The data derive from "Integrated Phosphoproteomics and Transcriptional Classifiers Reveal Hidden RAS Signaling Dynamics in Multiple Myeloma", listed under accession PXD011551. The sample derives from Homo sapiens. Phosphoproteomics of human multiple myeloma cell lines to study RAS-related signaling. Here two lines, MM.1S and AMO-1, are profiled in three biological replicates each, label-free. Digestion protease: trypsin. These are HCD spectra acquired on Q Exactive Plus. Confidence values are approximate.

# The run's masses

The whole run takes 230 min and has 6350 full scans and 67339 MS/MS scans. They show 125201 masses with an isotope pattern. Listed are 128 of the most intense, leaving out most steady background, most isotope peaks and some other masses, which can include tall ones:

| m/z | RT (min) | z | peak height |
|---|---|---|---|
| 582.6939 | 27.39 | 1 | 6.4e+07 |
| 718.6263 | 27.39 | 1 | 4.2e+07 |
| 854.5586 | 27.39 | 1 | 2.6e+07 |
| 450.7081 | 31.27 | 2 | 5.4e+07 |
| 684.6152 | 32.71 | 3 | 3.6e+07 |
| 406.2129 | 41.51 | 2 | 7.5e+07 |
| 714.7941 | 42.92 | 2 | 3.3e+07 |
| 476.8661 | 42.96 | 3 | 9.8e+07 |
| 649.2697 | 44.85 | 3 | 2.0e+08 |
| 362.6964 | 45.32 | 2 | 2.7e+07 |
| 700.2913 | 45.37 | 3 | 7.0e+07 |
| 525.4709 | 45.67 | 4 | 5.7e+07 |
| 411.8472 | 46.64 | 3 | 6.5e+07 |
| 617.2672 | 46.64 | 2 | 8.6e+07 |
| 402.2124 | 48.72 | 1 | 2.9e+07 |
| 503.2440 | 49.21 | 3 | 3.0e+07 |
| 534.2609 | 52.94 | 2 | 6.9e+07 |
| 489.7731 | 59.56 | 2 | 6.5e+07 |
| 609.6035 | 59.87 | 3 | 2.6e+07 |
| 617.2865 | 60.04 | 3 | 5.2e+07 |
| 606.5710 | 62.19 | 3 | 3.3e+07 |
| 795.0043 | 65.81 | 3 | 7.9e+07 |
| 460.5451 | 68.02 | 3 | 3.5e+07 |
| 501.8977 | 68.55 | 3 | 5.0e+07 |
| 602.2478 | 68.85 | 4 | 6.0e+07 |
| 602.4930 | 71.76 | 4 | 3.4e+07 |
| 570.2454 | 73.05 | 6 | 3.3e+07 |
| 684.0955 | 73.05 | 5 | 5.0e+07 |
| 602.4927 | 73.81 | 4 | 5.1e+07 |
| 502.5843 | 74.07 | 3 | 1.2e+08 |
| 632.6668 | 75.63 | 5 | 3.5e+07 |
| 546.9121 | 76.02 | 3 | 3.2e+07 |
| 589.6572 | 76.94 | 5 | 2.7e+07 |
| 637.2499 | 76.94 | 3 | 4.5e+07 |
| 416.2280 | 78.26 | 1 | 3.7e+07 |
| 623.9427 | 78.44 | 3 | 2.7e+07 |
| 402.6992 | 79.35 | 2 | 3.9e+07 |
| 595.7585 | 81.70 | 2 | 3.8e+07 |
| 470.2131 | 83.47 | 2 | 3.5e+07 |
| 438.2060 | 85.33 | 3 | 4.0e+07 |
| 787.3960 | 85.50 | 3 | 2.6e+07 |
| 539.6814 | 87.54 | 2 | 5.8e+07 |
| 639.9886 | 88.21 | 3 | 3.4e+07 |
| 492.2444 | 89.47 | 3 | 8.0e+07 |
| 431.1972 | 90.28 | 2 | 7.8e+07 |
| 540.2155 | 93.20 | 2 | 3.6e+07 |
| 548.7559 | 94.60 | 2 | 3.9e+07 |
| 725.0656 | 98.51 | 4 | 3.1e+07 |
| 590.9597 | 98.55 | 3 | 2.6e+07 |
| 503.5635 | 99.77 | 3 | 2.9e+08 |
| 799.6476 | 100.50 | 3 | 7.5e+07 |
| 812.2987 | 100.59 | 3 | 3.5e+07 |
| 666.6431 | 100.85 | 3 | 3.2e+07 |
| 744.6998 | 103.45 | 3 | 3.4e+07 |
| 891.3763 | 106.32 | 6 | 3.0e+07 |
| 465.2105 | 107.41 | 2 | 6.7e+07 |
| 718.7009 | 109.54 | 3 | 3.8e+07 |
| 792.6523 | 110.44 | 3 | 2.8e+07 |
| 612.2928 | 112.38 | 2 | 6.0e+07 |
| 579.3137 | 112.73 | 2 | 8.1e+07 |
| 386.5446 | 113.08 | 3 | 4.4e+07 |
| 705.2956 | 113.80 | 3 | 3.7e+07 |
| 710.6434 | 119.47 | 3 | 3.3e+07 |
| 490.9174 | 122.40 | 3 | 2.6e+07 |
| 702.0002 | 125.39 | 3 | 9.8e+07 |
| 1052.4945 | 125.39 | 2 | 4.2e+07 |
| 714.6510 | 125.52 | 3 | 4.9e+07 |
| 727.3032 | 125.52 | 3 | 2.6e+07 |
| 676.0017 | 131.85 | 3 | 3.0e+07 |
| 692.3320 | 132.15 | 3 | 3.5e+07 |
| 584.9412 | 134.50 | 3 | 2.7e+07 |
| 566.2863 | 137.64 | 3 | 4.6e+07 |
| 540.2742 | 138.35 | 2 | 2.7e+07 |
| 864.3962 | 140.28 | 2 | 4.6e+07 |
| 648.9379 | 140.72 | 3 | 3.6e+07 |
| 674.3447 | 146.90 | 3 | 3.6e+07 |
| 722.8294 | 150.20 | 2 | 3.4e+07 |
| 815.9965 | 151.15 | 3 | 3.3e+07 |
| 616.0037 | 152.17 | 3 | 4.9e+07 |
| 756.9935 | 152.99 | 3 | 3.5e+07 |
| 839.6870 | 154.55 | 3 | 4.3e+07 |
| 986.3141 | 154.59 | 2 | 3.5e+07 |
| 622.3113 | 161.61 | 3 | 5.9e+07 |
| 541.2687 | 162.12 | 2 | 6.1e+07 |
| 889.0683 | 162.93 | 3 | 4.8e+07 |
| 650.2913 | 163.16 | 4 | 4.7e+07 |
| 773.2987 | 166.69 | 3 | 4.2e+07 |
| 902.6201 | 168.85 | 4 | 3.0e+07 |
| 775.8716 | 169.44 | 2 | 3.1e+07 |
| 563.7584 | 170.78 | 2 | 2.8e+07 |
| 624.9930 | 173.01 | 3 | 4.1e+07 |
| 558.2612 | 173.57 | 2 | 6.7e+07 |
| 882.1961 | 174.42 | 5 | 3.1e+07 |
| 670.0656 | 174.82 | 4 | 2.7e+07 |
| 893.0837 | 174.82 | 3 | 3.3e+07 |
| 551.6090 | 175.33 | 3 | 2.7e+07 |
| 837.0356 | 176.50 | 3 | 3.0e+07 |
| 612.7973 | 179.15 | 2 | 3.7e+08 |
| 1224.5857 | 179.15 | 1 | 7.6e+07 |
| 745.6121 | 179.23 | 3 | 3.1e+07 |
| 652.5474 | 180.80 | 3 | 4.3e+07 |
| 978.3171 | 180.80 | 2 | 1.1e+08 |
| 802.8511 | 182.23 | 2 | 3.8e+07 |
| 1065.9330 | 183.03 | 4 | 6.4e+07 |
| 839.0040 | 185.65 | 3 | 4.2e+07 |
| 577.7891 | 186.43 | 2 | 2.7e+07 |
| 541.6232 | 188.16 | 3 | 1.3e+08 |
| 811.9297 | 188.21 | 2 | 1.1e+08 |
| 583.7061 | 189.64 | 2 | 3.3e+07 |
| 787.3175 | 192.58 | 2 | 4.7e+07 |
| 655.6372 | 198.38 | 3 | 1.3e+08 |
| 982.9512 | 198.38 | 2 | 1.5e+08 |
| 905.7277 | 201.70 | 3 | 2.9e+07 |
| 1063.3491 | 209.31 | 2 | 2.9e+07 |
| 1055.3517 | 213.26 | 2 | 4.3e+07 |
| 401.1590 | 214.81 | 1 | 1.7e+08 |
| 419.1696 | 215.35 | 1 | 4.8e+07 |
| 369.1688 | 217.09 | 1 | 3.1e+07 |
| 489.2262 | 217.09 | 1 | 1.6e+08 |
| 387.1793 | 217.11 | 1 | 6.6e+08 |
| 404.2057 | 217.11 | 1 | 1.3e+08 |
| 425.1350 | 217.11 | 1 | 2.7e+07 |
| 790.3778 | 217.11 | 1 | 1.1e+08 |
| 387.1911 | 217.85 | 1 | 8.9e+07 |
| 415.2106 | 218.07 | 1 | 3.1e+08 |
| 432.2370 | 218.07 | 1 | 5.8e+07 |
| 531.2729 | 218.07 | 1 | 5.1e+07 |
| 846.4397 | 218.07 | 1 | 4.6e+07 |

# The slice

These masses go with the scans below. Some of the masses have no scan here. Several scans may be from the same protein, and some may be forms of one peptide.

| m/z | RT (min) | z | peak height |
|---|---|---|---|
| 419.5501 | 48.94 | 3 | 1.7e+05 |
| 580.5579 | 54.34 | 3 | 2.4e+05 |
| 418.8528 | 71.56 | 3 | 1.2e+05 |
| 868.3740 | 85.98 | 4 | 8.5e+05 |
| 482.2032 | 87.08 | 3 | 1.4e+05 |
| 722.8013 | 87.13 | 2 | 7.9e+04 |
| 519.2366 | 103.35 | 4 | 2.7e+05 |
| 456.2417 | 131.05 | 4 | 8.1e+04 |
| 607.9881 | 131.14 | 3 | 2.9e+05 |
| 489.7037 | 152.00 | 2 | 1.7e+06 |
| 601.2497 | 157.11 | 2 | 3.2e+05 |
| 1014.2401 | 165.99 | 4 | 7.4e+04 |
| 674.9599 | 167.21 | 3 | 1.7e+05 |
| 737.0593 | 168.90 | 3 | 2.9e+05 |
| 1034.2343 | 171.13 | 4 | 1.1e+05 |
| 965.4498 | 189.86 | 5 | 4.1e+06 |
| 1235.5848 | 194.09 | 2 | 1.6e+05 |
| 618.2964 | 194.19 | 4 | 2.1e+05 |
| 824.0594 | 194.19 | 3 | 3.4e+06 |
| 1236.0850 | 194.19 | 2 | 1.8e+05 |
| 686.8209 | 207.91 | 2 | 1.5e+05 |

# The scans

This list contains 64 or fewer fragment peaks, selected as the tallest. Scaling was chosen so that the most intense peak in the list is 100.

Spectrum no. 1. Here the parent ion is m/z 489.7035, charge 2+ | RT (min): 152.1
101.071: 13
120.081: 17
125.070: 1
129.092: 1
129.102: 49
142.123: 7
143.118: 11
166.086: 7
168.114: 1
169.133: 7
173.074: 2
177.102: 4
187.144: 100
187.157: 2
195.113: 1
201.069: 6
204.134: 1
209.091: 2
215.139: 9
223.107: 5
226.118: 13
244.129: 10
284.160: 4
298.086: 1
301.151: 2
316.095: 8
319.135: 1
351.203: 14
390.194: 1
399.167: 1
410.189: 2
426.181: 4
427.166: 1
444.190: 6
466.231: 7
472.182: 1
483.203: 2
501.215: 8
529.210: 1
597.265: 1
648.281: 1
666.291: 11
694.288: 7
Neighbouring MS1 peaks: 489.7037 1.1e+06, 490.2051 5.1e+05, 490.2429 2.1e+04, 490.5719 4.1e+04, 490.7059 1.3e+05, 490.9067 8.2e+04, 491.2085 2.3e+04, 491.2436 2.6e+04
Peaks accounted for: y1 at 166.086, y2 at 223.107, y3 at 351.203, y4 at 466.231, y5 at 597.265, b2 at 215.139, y6-H3PO4 at 666.291, y7-H3PO4²⁺ at 390.194, b3-H3PO4 at 284.160, a2 at 187.144, internal DK at 244.129, internal DKG at 301.151, imm F at 120.081
Leading candidate: TLS[Phospho]MDKGF
Reliability: 99%
Protein: Isoform 2 of ATP-dependent 6-phosphofructokinase, liver type (PFKL, P17858-2) (or a close relative)

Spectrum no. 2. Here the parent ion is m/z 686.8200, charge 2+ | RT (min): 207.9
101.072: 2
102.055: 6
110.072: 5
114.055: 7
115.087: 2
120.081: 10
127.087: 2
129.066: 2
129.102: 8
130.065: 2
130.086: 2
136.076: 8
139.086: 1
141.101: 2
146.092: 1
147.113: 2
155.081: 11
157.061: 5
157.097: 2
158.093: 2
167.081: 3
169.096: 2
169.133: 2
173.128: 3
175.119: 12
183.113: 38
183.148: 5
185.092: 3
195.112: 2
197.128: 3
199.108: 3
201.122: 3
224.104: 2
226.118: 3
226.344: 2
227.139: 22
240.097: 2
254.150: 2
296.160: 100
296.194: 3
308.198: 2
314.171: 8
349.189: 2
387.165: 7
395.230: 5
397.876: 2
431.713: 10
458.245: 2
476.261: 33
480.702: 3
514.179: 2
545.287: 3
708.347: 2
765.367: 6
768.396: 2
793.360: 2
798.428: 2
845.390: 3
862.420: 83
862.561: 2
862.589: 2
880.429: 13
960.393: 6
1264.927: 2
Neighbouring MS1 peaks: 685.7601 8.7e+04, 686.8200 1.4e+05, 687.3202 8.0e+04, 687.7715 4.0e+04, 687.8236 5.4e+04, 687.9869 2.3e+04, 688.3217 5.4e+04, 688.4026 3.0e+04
Peaks accounted for: y1 at 175.119, y4 at 476.261, y8 at 960.393, y8²⁺ at 480.702, b1 at 114.055, b2 at 227.139, b3 at 314.171, y1-NH3 at 158.093, y5-H3PO4 at 545.287, y6-H3PO4 at 708.347, y7-H3PO4 at 765.367, y8-H3PO4 at 862.420, y8-H3PO4²⁺ at 431.713, b3-H2O at 296.160, b4-H2O at 395.230, internal PG-CO at 127.087, internal PG at 155.081, internal VP-CO at 169.133, internal LS-CO at 173.128, internal LS-H2O at 183.113, internal VP at 197.128, internal LS at 201.122, internal VPG at 254.150, imm F at 120.081, imm Y at 136.076
Leading candidate: [Acetyl]-ALSVPGYS[Phospho]PGFR
Reliability: 99%
Protein: Protein downstream neighbor of Son (DONSON, Q9NYP3)

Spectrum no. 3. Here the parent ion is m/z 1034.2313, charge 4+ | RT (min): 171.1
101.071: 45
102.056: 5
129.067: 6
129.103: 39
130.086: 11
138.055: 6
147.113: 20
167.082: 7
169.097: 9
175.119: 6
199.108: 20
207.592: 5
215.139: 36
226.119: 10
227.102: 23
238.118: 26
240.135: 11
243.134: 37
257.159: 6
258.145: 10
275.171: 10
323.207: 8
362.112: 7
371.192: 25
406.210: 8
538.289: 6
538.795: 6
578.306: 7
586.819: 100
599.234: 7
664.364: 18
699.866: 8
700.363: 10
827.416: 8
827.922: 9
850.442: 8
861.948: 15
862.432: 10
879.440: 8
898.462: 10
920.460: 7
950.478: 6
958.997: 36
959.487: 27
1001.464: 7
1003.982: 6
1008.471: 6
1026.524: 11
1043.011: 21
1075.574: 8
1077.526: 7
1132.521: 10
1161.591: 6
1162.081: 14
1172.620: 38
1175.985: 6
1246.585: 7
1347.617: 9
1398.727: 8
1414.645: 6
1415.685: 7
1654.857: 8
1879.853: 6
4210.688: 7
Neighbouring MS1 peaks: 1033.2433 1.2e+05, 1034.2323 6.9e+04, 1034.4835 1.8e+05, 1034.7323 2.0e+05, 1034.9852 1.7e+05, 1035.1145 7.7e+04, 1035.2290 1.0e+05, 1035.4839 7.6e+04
Peaks accounted for: y1 at 147.113, y2 at 275.171, y5 at 664.364, y9 at 1075.574, y9²⁺ at 538.289, y10 at 1172.620, y10²⁺ at 586.819, y12 at 1398.727, y12²⁺ at 699.866, y15²⁺ at 827.416, y28³⁺ at 1001.464, b2 at 243.134, b3 at 371.192, b9 at 1132.521, y1-H2O at 129.103, y1-NH3 at 130.086, y2-H2O at 257.159, y2-NH3 at 258.145, y10-NH3²⁺ at 578.306, y16-H3PO4²⁺ at 861.948, y18-H3PO4²⁺ at 958.997, y24-NH3²⁺ at 1246.585, a2 at 215.139, internal AP at 169.097, internal PT at 199.108, internal QP at 226.119, internal PE at 227.102, internal APA at 240.135, internal PPK at 323.207, internal PPS[Phospho] at 362.112, imm Q at 101.071, imm E at 102.056, y9²⁺+i at 538.795, y12²⁺+i at 700.363, y15²⁺+i at 827.922
Leading candidate: LEQPEEDKYS[Phospho]KPTAPAPSAPPS[Phospho]PSAPEPPKADLFEQK
Reliability: 35%
Not ruled out: LEQPEEDKYSKPT[Phospho]APAPSAPPS[Phospho]PSAPEPPKADLFEQK, 30%; LEQPEEDKYSKPTAPAPS[Phospho]APPS[Phospho]PSAPEPPKADLFEQK, 15%
The doubt is over which residue is modified.
Protein: Protein AF-17 (MLLT6, P55198), if the peptide is right

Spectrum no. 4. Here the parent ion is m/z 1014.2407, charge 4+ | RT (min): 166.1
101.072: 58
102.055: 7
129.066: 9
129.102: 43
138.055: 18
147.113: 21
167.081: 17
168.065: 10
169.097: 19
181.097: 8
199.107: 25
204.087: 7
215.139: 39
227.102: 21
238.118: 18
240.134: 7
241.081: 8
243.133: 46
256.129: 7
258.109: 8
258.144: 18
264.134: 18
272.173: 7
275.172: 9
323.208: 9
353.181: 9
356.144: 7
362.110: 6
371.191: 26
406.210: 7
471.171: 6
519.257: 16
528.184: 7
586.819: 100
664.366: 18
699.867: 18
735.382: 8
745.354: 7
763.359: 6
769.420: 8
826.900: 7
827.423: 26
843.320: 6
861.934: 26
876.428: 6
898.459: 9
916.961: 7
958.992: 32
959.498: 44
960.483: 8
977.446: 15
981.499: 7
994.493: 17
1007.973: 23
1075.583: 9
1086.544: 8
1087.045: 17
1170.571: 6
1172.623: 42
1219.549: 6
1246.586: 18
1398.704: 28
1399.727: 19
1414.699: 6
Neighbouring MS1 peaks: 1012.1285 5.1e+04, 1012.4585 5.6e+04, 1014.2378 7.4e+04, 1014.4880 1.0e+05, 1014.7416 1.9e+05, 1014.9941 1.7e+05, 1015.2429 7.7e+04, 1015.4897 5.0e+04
Peaks accounted for: y1 at 147.113, y2 at 275.172, y5 at 664.366, y9 at 1075.583, y10 at 1172.623, y10²⁺ at 586.819, y12 at 1398.704, y12²⁺ at 699.867, y13²⁺ at 735.382, y15²⁺ at 827.423, y18²⁺ at 1007.973, b2 at 243.133, b3 at 371.191, b10 at 1219.549, y1-H2O at 129.102, y2-NH3 at 258.144, y16-H3PO4²⁺ at 861.934, y18-H3PO4²⁺ at 958.992, y19-H3PO4²⁺ at 994.493, y21-H3PO4²⁺ at 1086.544, y24-NH3²⁺ at 1246.586, b3-H2O at 353.181, a2 at 215.139, internal AP at 169.097, internal PT-H2O at 181.097, internal PT at 199.107, internal PE at 227.102, internal APS-H2O at 238.118, internal APA at 240.134, internal APS at 256.129, internal EQ at 258.109, internal PPK at 323.208, internal PEE at 356.144, internal PPS[Phospho] at 362.110, internal PEED at 471.171, imm Q at 101.072, imm E at 102.055, y18-H3PO4²⁺+i at 959.498, y21-H3PO4²⁺+i at 1087.045
Leading candidate: LEQPEEDKYSKPTAPAPSAPPS[Phospho]PSAPEPPKADLFEQK
Reliability: 90%
Protein: Protein AF-17 (MLLT6, P55198)

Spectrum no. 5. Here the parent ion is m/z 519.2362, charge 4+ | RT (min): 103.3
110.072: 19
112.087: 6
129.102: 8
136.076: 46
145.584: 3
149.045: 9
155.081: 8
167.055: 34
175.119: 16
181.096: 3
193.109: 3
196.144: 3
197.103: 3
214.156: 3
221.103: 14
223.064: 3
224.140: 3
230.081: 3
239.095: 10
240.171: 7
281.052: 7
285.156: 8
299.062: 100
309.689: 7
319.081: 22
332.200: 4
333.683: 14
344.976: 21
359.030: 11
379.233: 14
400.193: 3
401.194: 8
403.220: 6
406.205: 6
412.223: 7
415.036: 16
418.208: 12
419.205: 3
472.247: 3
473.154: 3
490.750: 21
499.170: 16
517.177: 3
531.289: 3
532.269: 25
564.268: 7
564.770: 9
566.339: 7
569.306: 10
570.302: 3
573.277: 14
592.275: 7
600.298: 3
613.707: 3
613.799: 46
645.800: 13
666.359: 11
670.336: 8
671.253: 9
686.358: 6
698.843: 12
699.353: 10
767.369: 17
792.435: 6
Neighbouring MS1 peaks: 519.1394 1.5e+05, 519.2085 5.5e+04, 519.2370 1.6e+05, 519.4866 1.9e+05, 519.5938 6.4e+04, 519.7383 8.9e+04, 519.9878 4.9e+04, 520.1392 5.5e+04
Peaks accounted for: y1 at 175.119, y4 at 406.205, y7 at 767.369, y9²⁺ at 490.750, y10²⁺ at 564.268, y11²⁺ at 645.800, b2 at 319.081, b4 at 517.177, b6 at 671.253, y10-CH4SO²⁺ at 532.269, y11-CH4SO²⁺ at 613.799, b2-H3PO4 at 221.103, b4-H3PO4 at 419.205, b4-H2O at 499.170, b6-H3PO4 at 573.277, b7-H3PO4 at 686.358, imm H at 110.072, imm R-NH3 at 112.087, imm Y at 136.076, y10²⁺+i at 564.770
Leading candidate: HT[Phospho]PTPGIYM[Oxidation]GRPTYGSSR
Reliability: 98%
Protein: Transformer-2 protein homolog beta (TRA2B, P62995)

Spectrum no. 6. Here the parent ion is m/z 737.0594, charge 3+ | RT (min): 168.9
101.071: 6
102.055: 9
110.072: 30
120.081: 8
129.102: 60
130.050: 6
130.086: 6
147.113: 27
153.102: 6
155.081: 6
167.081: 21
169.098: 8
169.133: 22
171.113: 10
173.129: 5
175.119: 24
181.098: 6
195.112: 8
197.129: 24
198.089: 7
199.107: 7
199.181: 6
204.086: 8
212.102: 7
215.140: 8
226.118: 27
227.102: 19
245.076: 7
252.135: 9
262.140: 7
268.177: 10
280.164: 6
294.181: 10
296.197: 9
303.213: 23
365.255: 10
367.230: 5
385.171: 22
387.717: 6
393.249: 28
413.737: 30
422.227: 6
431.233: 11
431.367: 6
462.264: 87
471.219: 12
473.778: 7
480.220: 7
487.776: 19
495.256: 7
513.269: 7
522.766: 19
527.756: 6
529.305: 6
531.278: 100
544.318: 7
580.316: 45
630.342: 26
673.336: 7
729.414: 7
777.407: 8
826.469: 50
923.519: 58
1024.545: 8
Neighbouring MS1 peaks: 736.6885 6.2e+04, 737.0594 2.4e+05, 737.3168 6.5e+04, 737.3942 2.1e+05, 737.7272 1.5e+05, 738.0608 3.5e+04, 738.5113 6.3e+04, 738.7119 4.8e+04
Peaks accounted for: y1 at 147.113, y2 at 262.140, y5 at 531.278, y6 at 630.342, y7 at 729.414, y8 at 826.469, y8²⁺ at 413.737, y9 at 923.519, y9²⁺ at 462.264, b8²⁺ at 480.220, y1-H2O at 129.102, y1-NH3 at 130.086, y5-H2O at 513.269, b2-NH3 at 268.177, b5-H3PO4 at 580.316, b7-H3PO4²⁺ at 387.717, b8-H3PO4²⁺ at 431.233, b8-H2O²⁺ at 471.219, b9-H3PO4²⁺ at 487.776, b9-H2O²⁺ at 527.756, b10-H3PO4²⁺ at 544.318, internal PV-CO at 169.133, internal TP-CO at 171.113, internal TP-H2O at 181.098, internal PP at 195.112, internal PV at 197.129, internal TP at 199.107, internal LT at 215.140, internal PE at 227.102, internal PPV at 294.181, internal PVV at 296.197, internal PTAD at 385.171, internal PPVV at 393.249, imm E at 102.055
Leading candidate: KRPES[Phospho]PPSILTPPVVPTADK
Reliability: 95%
Protein: Protein AF-17 (MLLT6, P55198)

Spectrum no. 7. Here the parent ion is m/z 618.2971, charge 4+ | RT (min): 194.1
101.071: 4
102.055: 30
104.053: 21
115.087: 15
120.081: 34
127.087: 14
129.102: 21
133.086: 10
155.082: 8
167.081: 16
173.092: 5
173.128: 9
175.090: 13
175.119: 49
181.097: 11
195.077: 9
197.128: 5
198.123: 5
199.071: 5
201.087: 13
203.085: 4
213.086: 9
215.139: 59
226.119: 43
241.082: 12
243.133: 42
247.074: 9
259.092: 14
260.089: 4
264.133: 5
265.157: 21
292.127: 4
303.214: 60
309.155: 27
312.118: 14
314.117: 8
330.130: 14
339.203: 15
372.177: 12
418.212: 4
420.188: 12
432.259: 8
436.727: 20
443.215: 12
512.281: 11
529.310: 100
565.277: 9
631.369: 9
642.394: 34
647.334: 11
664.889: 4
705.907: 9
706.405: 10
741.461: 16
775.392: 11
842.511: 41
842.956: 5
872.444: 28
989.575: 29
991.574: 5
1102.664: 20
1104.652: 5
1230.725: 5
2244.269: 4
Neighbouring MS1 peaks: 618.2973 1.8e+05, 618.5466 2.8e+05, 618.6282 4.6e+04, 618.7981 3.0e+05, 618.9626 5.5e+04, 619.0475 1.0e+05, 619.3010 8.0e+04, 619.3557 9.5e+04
Peaks accounted for: y1 at 175.119, y2 at 303.214, y3 at 432.259, y4 at 529.310, y4²⁺ at 265.157, y5 at 642.394, y6 at 741.461, y7 at 842.511, y8 at 989.575, y9 at 1102.664, y10 at 1230.725, b2 at 243.133, b3 at 372.177, b4 at 443.215, y4-NH3 at 512.281, y12-H3PO4²⁺ at 705.907, a2 at 215.139, internal EA-CO at 173.092, internal AM-CO at 175.090, internal PQ-CO at 198.123, internal EA at 201.087, internal AM at 203.085, internal PQ at 226.119, internal EE-H2O at 241.082, internal MD at 247.074, internal EE at 259.092, internal DGS at 260.089, internal EEA-H2O at 312.118, internal EEA at 330.130, internal PQL at 339.203, imm Q at 101.071, imm E at 102.055, imm M at 104.053, imm F at 120.081, y12-H3PO4²⁺+i at 706.405
Leading candidate: IEEAMDGSET[Phospho]PQLFTVLPEKR
Reliability: 95%
Protein: Splicing factor 3B subunit 2 (SF3B2, Q13435)

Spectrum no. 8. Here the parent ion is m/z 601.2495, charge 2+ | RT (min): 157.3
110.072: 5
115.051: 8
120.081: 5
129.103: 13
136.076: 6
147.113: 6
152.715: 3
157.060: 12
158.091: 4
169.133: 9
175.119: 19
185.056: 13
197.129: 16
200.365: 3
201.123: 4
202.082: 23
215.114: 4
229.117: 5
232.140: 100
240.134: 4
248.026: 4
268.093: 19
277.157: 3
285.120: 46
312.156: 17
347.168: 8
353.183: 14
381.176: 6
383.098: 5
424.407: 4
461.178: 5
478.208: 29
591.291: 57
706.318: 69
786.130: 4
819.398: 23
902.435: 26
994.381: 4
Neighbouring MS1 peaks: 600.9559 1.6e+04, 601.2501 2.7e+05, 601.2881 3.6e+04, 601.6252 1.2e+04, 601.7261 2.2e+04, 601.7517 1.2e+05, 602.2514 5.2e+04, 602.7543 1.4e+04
Peaks accounted for: y1 at 175.119, y2 at 232.140, y3 at 347.168, y4 at 478.208, y5 at 591.291, y6 at 706.318, y7 at 819.398, b2 at 202.082, b3 at 383.098, y1-NH3 at 158.091, y2-NH3 at 215.114, y4-NH3 at 461.178, y8-H3PO4 at 902.435, b2-NH3 at 185.056, b3-H3PO4 at 285.120, internal LD-CO at 201.123, internal LD at 229.117
Leading candidate: SNT[Phospho]LDIMDGR
Reliability: 99%
Protein: Protein furry homolog-like (FRYL, O94915)

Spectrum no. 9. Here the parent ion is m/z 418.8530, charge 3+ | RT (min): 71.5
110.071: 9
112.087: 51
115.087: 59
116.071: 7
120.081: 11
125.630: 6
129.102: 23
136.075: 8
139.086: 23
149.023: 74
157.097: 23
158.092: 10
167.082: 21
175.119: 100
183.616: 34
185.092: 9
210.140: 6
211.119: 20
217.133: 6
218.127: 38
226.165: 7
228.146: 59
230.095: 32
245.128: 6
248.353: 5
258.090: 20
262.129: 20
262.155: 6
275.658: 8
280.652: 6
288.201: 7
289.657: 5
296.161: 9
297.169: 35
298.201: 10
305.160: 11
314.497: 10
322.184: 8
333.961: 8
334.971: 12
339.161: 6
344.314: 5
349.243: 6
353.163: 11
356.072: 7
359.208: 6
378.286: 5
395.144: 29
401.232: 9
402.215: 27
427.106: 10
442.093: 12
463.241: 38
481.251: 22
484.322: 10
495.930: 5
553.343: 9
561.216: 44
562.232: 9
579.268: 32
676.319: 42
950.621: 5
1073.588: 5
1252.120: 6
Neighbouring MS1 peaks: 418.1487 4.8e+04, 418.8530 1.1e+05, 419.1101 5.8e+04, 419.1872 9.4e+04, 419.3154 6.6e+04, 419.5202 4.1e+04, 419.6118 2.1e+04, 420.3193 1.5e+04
Peaks accounted for: y1 at 175.119, y2 at 322.184, y4 at 579.268, y5 at 676.319, b2 at 228.146, b3 at 395.144, y1-NH3 at 158.092, y2-NH3 at 305.160, y3-H2O at 401.232, y3-NH3 at 402.215, b2-NH3 at 211.119, b3-H3PO4 at 297.169, b5-H3PO4 at 481.251, b5-H2O at 561.216, b6-H3PO4²⁺ at 289.657, imm R-NH3 at 112.087, imm F at 120.081
Leading candidate: ARS[Phospho]PSPC[Carbamidomethyl]PFR
Reliability: 99%
Protein: Inositol-trisphosphate 3-kinase B (ITPKB, P27987)

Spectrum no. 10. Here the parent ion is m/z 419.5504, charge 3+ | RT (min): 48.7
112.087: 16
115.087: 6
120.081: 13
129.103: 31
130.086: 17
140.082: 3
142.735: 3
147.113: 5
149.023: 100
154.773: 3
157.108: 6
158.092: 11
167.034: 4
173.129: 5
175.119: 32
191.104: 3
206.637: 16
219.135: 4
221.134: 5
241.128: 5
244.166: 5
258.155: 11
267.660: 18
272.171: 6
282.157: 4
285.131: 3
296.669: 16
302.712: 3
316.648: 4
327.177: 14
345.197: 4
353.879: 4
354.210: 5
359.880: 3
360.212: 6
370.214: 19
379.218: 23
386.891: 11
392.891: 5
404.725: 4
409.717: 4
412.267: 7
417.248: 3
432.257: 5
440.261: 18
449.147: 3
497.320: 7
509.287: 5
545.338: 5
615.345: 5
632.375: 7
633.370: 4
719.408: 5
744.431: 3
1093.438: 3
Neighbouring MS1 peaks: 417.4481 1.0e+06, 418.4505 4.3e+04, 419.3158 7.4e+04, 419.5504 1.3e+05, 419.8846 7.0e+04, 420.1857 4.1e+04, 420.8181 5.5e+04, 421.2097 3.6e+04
Peaks accounted for: y1 at 147.113, y3 at 432.257, y4 at 545.338, y5 at 632.375, y6 at 719.408, y6²⁺ at 360.212, b2 at 258.155, y1-H2O at 129.103, y1-NH3 at 130.086, y5-NH3 at 615.345, b2-NH3 at 241.128, b3-H3PO4 at 327.177, b4-H3PO4 at 440.261, prec-H3PO4³⁺ at 386.891, imm R-NH3 at 112.087
Leading candidate: TRS[Phospho]LSSLREK
Reliability: 98%
Protein: Protein furry homolog-like (FRYL, O94915)

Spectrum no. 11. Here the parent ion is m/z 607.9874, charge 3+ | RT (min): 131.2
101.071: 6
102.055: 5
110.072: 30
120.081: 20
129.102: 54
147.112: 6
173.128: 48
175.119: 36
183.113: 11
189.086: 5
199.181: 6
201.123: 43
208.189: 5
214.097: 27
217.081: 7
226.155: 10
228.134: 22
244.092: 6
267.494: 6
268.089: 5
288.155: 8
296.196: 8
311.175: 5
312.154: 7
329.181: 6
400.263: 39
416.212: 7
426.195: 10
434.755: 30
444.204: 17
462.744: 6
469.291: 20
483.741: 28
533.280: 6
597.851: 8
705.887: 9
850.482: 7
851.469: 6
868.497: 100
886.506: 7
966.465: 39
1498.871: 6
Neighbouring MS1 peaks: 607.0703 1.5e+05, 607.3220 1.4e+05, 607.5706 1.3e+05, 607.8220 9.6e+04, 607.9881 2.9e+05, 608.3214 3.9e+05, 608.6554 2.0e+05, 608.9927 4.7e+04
Peaks accounted for: y1 at 175.119, y3 at 400.263, y8 at 966.465, y8²⁺ at 483.741, y9²⁺ at 533.280, b2 at 201.123, y4-H3PO4 at 469.291, y8-H3PO4 at 868.497, y8-H3PO4²⁺ at 434.755, y12-H3PO4²⁺ at 597.851, y14-H3PO4²⁺ at 705.887, b2-H2O at 183.113, b3-H2O at 296.196, a2 at 173.128, internal SE-CO at 189.086, internal SE at 217.081, internal PK at 226.155, internal GGL at 228.134, internal EGG at 244.092, internal SLS at 288.155, imm E at 102.055
Leading candidate: LSLSEGGLVPSSKS[Phospho]PKR
Reliability: 95%
Protein: Charged multivesicular body protein 7 (CHMP7, Q8WUX9)

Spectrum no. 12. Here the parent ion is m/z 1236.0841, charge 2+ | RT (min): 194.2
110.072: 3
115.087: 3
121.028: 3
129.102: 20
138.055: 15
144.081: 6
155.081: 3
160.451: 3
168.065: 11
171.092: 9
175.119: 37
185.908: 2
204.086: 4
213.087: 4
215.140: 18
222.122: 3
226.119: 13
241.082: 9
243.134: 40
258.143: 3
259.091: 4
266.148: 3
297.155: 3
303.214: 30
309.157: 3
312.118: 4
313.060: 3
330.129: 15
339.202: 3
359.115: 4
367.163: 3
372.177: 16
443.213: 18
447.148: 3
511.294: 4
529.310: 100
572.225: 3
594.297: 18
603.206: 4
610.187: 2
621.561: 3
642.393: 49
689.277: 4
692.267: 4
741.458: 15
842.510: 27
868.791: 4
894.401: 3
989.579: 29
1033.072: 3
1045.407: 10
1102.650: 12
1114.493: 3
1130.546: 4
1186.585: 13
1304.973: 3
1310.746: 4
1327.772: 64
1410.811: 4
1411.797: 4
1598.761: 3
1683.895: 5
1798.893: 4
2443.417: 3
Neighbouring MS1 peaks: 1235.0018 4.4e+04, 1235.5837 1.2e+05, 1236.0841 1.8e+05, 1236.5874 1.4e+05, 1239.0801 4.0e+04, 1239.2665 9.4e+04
Peaks accounted for: y1 at 175.119, y2 at 303.214, y4 at 529.310, y5 at 642.393, y6 at 741.458, y7 at 842.510, y8 at 989.579, y11 at 1327.772, b2 at 243.134, b3 at 372.177, b4 at 443.213, b6 at 689.277, y4-H2O at 511.294, y11-NH3 at 1310.746, y12-H3PO4 at 1410.811, y15-H3PO4 at 1683.895, b10-H3PO4 at 1045.407, a2 at 215.140, prec-H3PO4²⁺ at 1186.585, internal PQ at 226.119, internal EE-H2O at 241.082, internal EK at 258.143, internal EE at 259.091, internal EEA-H2O at 312.118, internal EEA at 330.129, internal PQL at 339.202
Leading candidate: IEEAMDGSET[Phospho]PQLFTVLPEKR isolated at M+1
Reliability: 85%
Not ruled out: IEEAMDGS[Phospho]ETPQLFTVLPEKR isolated at M+1, 15%
The doubt is over which residue is modified.
Protein: Splicing factor 3B subunit 2 (SF3B2, Q13435)

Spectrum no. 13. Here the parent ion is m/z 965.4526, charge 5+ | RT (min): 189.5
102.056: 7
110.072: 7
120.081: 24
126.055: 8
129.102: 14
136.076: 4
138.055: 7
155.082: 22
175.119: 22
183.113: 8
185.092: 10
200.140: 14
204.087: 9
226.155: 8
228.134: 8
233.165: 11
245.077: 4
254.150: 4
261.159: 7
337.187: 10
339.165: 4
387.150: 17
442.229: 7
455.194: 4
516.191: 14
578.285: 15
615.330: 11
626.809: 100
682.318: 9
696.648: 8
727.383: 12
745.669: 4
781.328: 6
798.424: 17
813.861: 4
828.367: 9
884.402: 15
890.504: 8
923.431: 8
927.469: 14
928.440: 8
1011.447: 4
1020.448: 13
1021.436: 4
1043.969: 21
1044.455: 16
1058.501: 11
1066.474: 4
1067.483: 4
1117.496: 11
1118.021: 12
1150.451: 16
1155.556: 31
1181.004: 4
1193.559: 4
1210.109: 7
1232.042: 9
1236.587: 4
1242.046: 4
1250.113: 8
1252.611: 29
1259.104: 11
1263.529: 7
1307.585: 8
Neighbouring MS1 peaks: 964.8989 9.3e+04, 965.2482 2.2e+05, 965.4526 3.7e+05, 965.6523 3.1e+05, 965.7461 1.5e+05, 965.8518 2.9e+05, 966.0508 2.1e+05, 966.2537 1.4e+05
Peaks accounted for: no ion series assigned
Leading candidate: no confident match

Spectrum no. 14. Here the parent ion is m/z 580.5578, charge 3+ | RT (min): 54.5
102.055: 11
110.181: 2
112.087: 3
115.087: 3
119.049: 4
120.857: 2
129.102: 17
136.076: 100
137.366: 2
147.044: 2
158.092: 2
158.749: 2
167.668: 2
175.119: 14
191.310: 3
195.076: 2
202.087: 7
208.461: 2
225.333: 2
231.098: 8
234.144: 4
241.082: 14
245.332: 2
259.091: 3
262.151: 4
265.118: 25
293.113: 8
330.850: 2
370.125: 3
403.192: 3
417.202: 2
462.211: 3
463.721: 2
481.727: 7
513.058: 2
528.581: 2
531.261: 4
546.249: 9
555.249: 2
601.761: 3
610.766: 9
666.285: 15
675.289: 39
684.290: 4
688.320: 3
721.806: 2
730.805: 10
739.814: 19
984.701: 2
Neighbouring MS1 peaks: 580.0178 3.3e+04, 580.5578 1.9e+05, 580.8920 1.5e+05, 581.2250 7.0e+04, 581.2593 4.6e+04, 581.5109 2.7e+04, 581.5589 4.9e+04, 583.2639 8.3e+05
Peaks accounted for: y1 at 175.119, y2 at 262.151, b2 at 259.091, y1-NH3 at 158.092, b2-H2O at 241.082, a1 at 102.055, a2 at 231.098, imm R-NH3 at 112.087
Leading candidate: EEVTS[Phospho]EPGGTS[Phospho]IMSR
Reliability: 25%
Not ruled out: EEVTS[Phospho]EPGGT[Phospho]SIMSR, 10%; EEVTSEPGGT[Phospho]S[Phospho]IMSR, 10%; EEVT[Phospho]SEPGGTS[Phospho]IMSR, 5%
The doubt is over which residue is modified.
Protein: Isoform 2 of ATP-dependent 6-phosphofructokinase, liver type (PFKL, P17858-2), if the peptide is right

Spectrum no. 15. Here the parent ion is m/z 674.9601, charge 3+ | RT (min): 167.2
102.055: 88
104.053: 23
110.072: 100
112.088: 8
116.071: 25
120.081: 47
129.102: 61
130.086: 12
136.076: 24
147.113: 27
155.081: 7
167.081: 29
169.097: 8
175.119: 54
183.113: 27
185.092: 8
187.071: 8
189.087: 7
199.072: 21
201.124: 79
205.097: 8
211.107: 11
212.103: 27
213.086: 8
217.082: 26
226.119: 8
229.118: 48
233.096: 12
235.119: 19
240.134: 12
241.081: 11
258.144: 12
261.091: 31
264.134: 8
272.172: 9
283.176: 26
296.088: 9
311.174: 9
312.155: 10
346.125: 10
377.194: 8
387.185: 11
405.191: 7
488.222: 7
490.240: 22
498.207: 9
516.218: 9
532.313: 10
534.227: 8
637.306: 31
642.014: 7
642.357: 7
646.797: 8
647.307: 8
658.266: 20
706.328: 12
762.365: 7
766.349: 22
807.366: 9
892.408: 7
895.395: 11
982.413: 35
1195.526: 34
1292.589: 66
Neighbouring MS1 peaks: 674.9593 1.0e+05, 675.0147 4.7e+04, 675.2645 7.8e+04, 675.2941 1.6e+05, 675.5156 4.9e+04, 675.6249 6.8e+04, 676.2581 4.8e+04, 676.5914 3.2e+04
Peaks accounted for: y1 at 175.119, y3 at 490.240, y4 at 637.306, y5 at 766.349, y6 at 895.395, y7 at 982.413, y10 at 1195.526, y11 at 1292.589, y11²⁺ at 646.797, y14²⁺ at 807.366, b2 at 229.118, y12-H2O²⁺ at 706.328, b2-H2O at 211.107, b3-H3PO4 at 312.155, a2 at 201.124, internal PG at 155.081, internal PS-H2O at 167.081, internal PS at 185.092, internal SE-CO at 189.087, internal SE-H2O at 199.072, internal PGG at 212.103, internal SE at 217.082, internal HP at 235.119, internal SEE at 346.125, imm E at 102.055, imm H at 110.072, imm R-NH3 at 112.088, imm F at 120.081
Leading candidate: VET[Phospho]PSHPGGVSEEFWER
Reliability: 95%
Protein: Pre-mRNA-splicing factor ATP-dependent RNA helicase PRP16 (DHX38, Q92620)

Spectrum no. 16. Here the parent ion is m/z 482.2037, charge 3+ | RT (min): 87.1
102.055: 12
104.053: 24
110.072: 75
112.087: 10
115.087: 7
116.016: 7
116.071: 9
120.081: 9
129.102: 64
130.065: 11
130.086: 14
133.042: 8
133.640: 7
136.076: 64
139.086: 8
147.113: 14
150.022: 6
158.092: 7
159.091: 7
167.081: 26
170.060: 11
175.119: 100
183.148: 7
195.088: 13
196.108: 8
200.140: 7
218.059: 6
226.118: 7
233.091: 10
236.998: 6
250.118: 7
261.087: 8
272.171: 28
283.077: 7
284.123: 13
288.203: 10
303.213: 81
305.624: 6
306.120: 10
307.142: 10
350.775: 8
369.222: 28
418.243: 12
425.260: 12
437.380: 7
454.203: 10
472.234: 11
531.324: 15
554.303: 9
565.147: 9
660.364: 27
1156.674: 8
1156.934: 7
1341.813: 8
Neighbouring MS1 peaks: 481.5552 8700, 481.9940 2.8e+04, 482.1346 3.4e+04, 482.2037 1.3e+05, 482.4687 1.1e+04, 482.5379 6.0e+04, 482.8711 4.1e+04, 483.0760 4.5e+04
Peaks accounted for: y1 at 175.119, y2 at 303.213, y3 at 418.243, y4 at 531.324, y5 at 660.364, b2 at 218.059, y1-NH3 at 158.092, b5-H2O at 565.147, a1 at 133.042, imm E at 102.055, imm M at 104.053, imm R-NH3 at 112.087
Leading candidate: C[Carbamidomethyl]GS[Phospho]PTAMEIDKR
Reliability: 85%
Not ruled out: C[Carbamidomethyl]GSPT[Phospho]AMEIDKR, 10%
The doubt is over which residue is modified.
Protein: Inositol-trisphosphate 3-kinase B (ITPKB, P27987)

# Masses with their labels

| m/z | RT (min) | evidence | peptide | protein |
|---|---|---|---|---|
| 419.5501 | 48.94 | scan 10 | TRS[Phospho]LSSLREK | FRYL |
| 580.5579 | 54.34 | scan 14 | EEVTS[Phospho]EPGGTS[Phospho]IMSR (only a guess) | PFKL, if the peptide is right |
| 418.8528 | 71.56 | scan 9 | ARS[Phospho]PSPC[Carbamidomethyl]PFR | ITPKB |
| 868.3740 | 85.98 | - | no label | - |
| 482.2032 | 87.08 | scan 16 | C[Carbamidomethyl]GS[Phospho]PTAMEIDKR (site uncertain) | ITPKB |
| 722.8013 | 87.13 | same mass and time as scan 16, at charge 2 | C[Carbamidomethyl]GS[Phospho]PTAMEIDKR (site uncertain) | ITPKB |
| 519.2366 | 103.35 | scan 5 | HT[Phospho]PTPGIYM[Oxidation]GRPTYGSSR | TRA2B |
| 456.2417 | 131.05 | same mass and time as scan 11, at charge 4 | LSLSEGGLVPSSKS[Phospho]PKR | CHMP7 |
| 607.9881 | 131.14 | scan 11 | LSLSEGGLVPSSKS[Phospho]PKR | CHMP7 |
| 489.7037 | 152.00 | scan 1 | TLS[Phospho]MDKGF | PFKL (or a close relative) |
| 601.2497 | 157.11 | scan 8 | SNT[Phospho]LDIMDGR | FRYL |
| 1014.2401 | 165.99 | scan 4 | LEQPEEDKYSKPTAPAPSAPPS[Phospho]PSAPEPPKADLFEQK | MLLT6 |
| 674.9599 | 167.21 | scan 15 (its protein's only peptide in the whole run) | VET[Phospho]PSHPGGVSEEFWER | DHX38 (rests on one peptide) |
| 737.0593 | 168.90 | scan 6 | KRPES[Phospho]PPSILTPPVVPTADK | MLLT6 |
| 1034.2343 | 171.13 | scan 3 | LEQPEEDKYS[Phospho]KPTAPAPSAPPS[Phospho]PSAPEPPKADLFEQK (only a guess) | MLLT6, if the peptide is right |
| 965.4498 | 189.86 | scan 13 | no label | - |
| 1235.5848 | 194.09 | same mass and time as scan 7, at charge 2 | IEEAMDGSET[Phospho]PQLFTVLPEKR | SF3B2 |
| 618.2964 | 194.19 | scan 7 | IEEAMDGSET[Phospho]PQLFTVLPEKR | SF3B2 |
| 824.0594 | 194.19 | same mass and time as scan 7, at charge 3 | IEEAMDGSET[Phospho]PQLFTVLPEKR | SF3B2 |
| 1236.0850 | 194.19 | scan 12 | IEEAMDGSET[Phospho]PQLFTVLPEKR isolated at M+1 (site uncertain) | SF3B2 |
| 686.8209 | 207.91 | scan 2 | [Acetyl]-ALSVPGYS[Phospho]PGFR | DONSON |

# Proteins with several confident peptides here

- Scans 4 and 6: 2 peptides of Protein AF-17 (MLLT6, P55198). These scans cover residues 254-273 and 361-397 of its 1093 residues. Scan 3 may belong here too.
- Scans 8 and 10: 2 peptides of Protein furry homolog-like (FRYL, O94915). These scans cover residues 1957-1966 and 1976-1985 of its 3013 residues.
- Scans 9 and 16: 2 peptides of Inositol-trisphosphate 3-kinase B (ITPKB, P27987). These scans cover residues 172-181 and 267-278 of its 946 residues.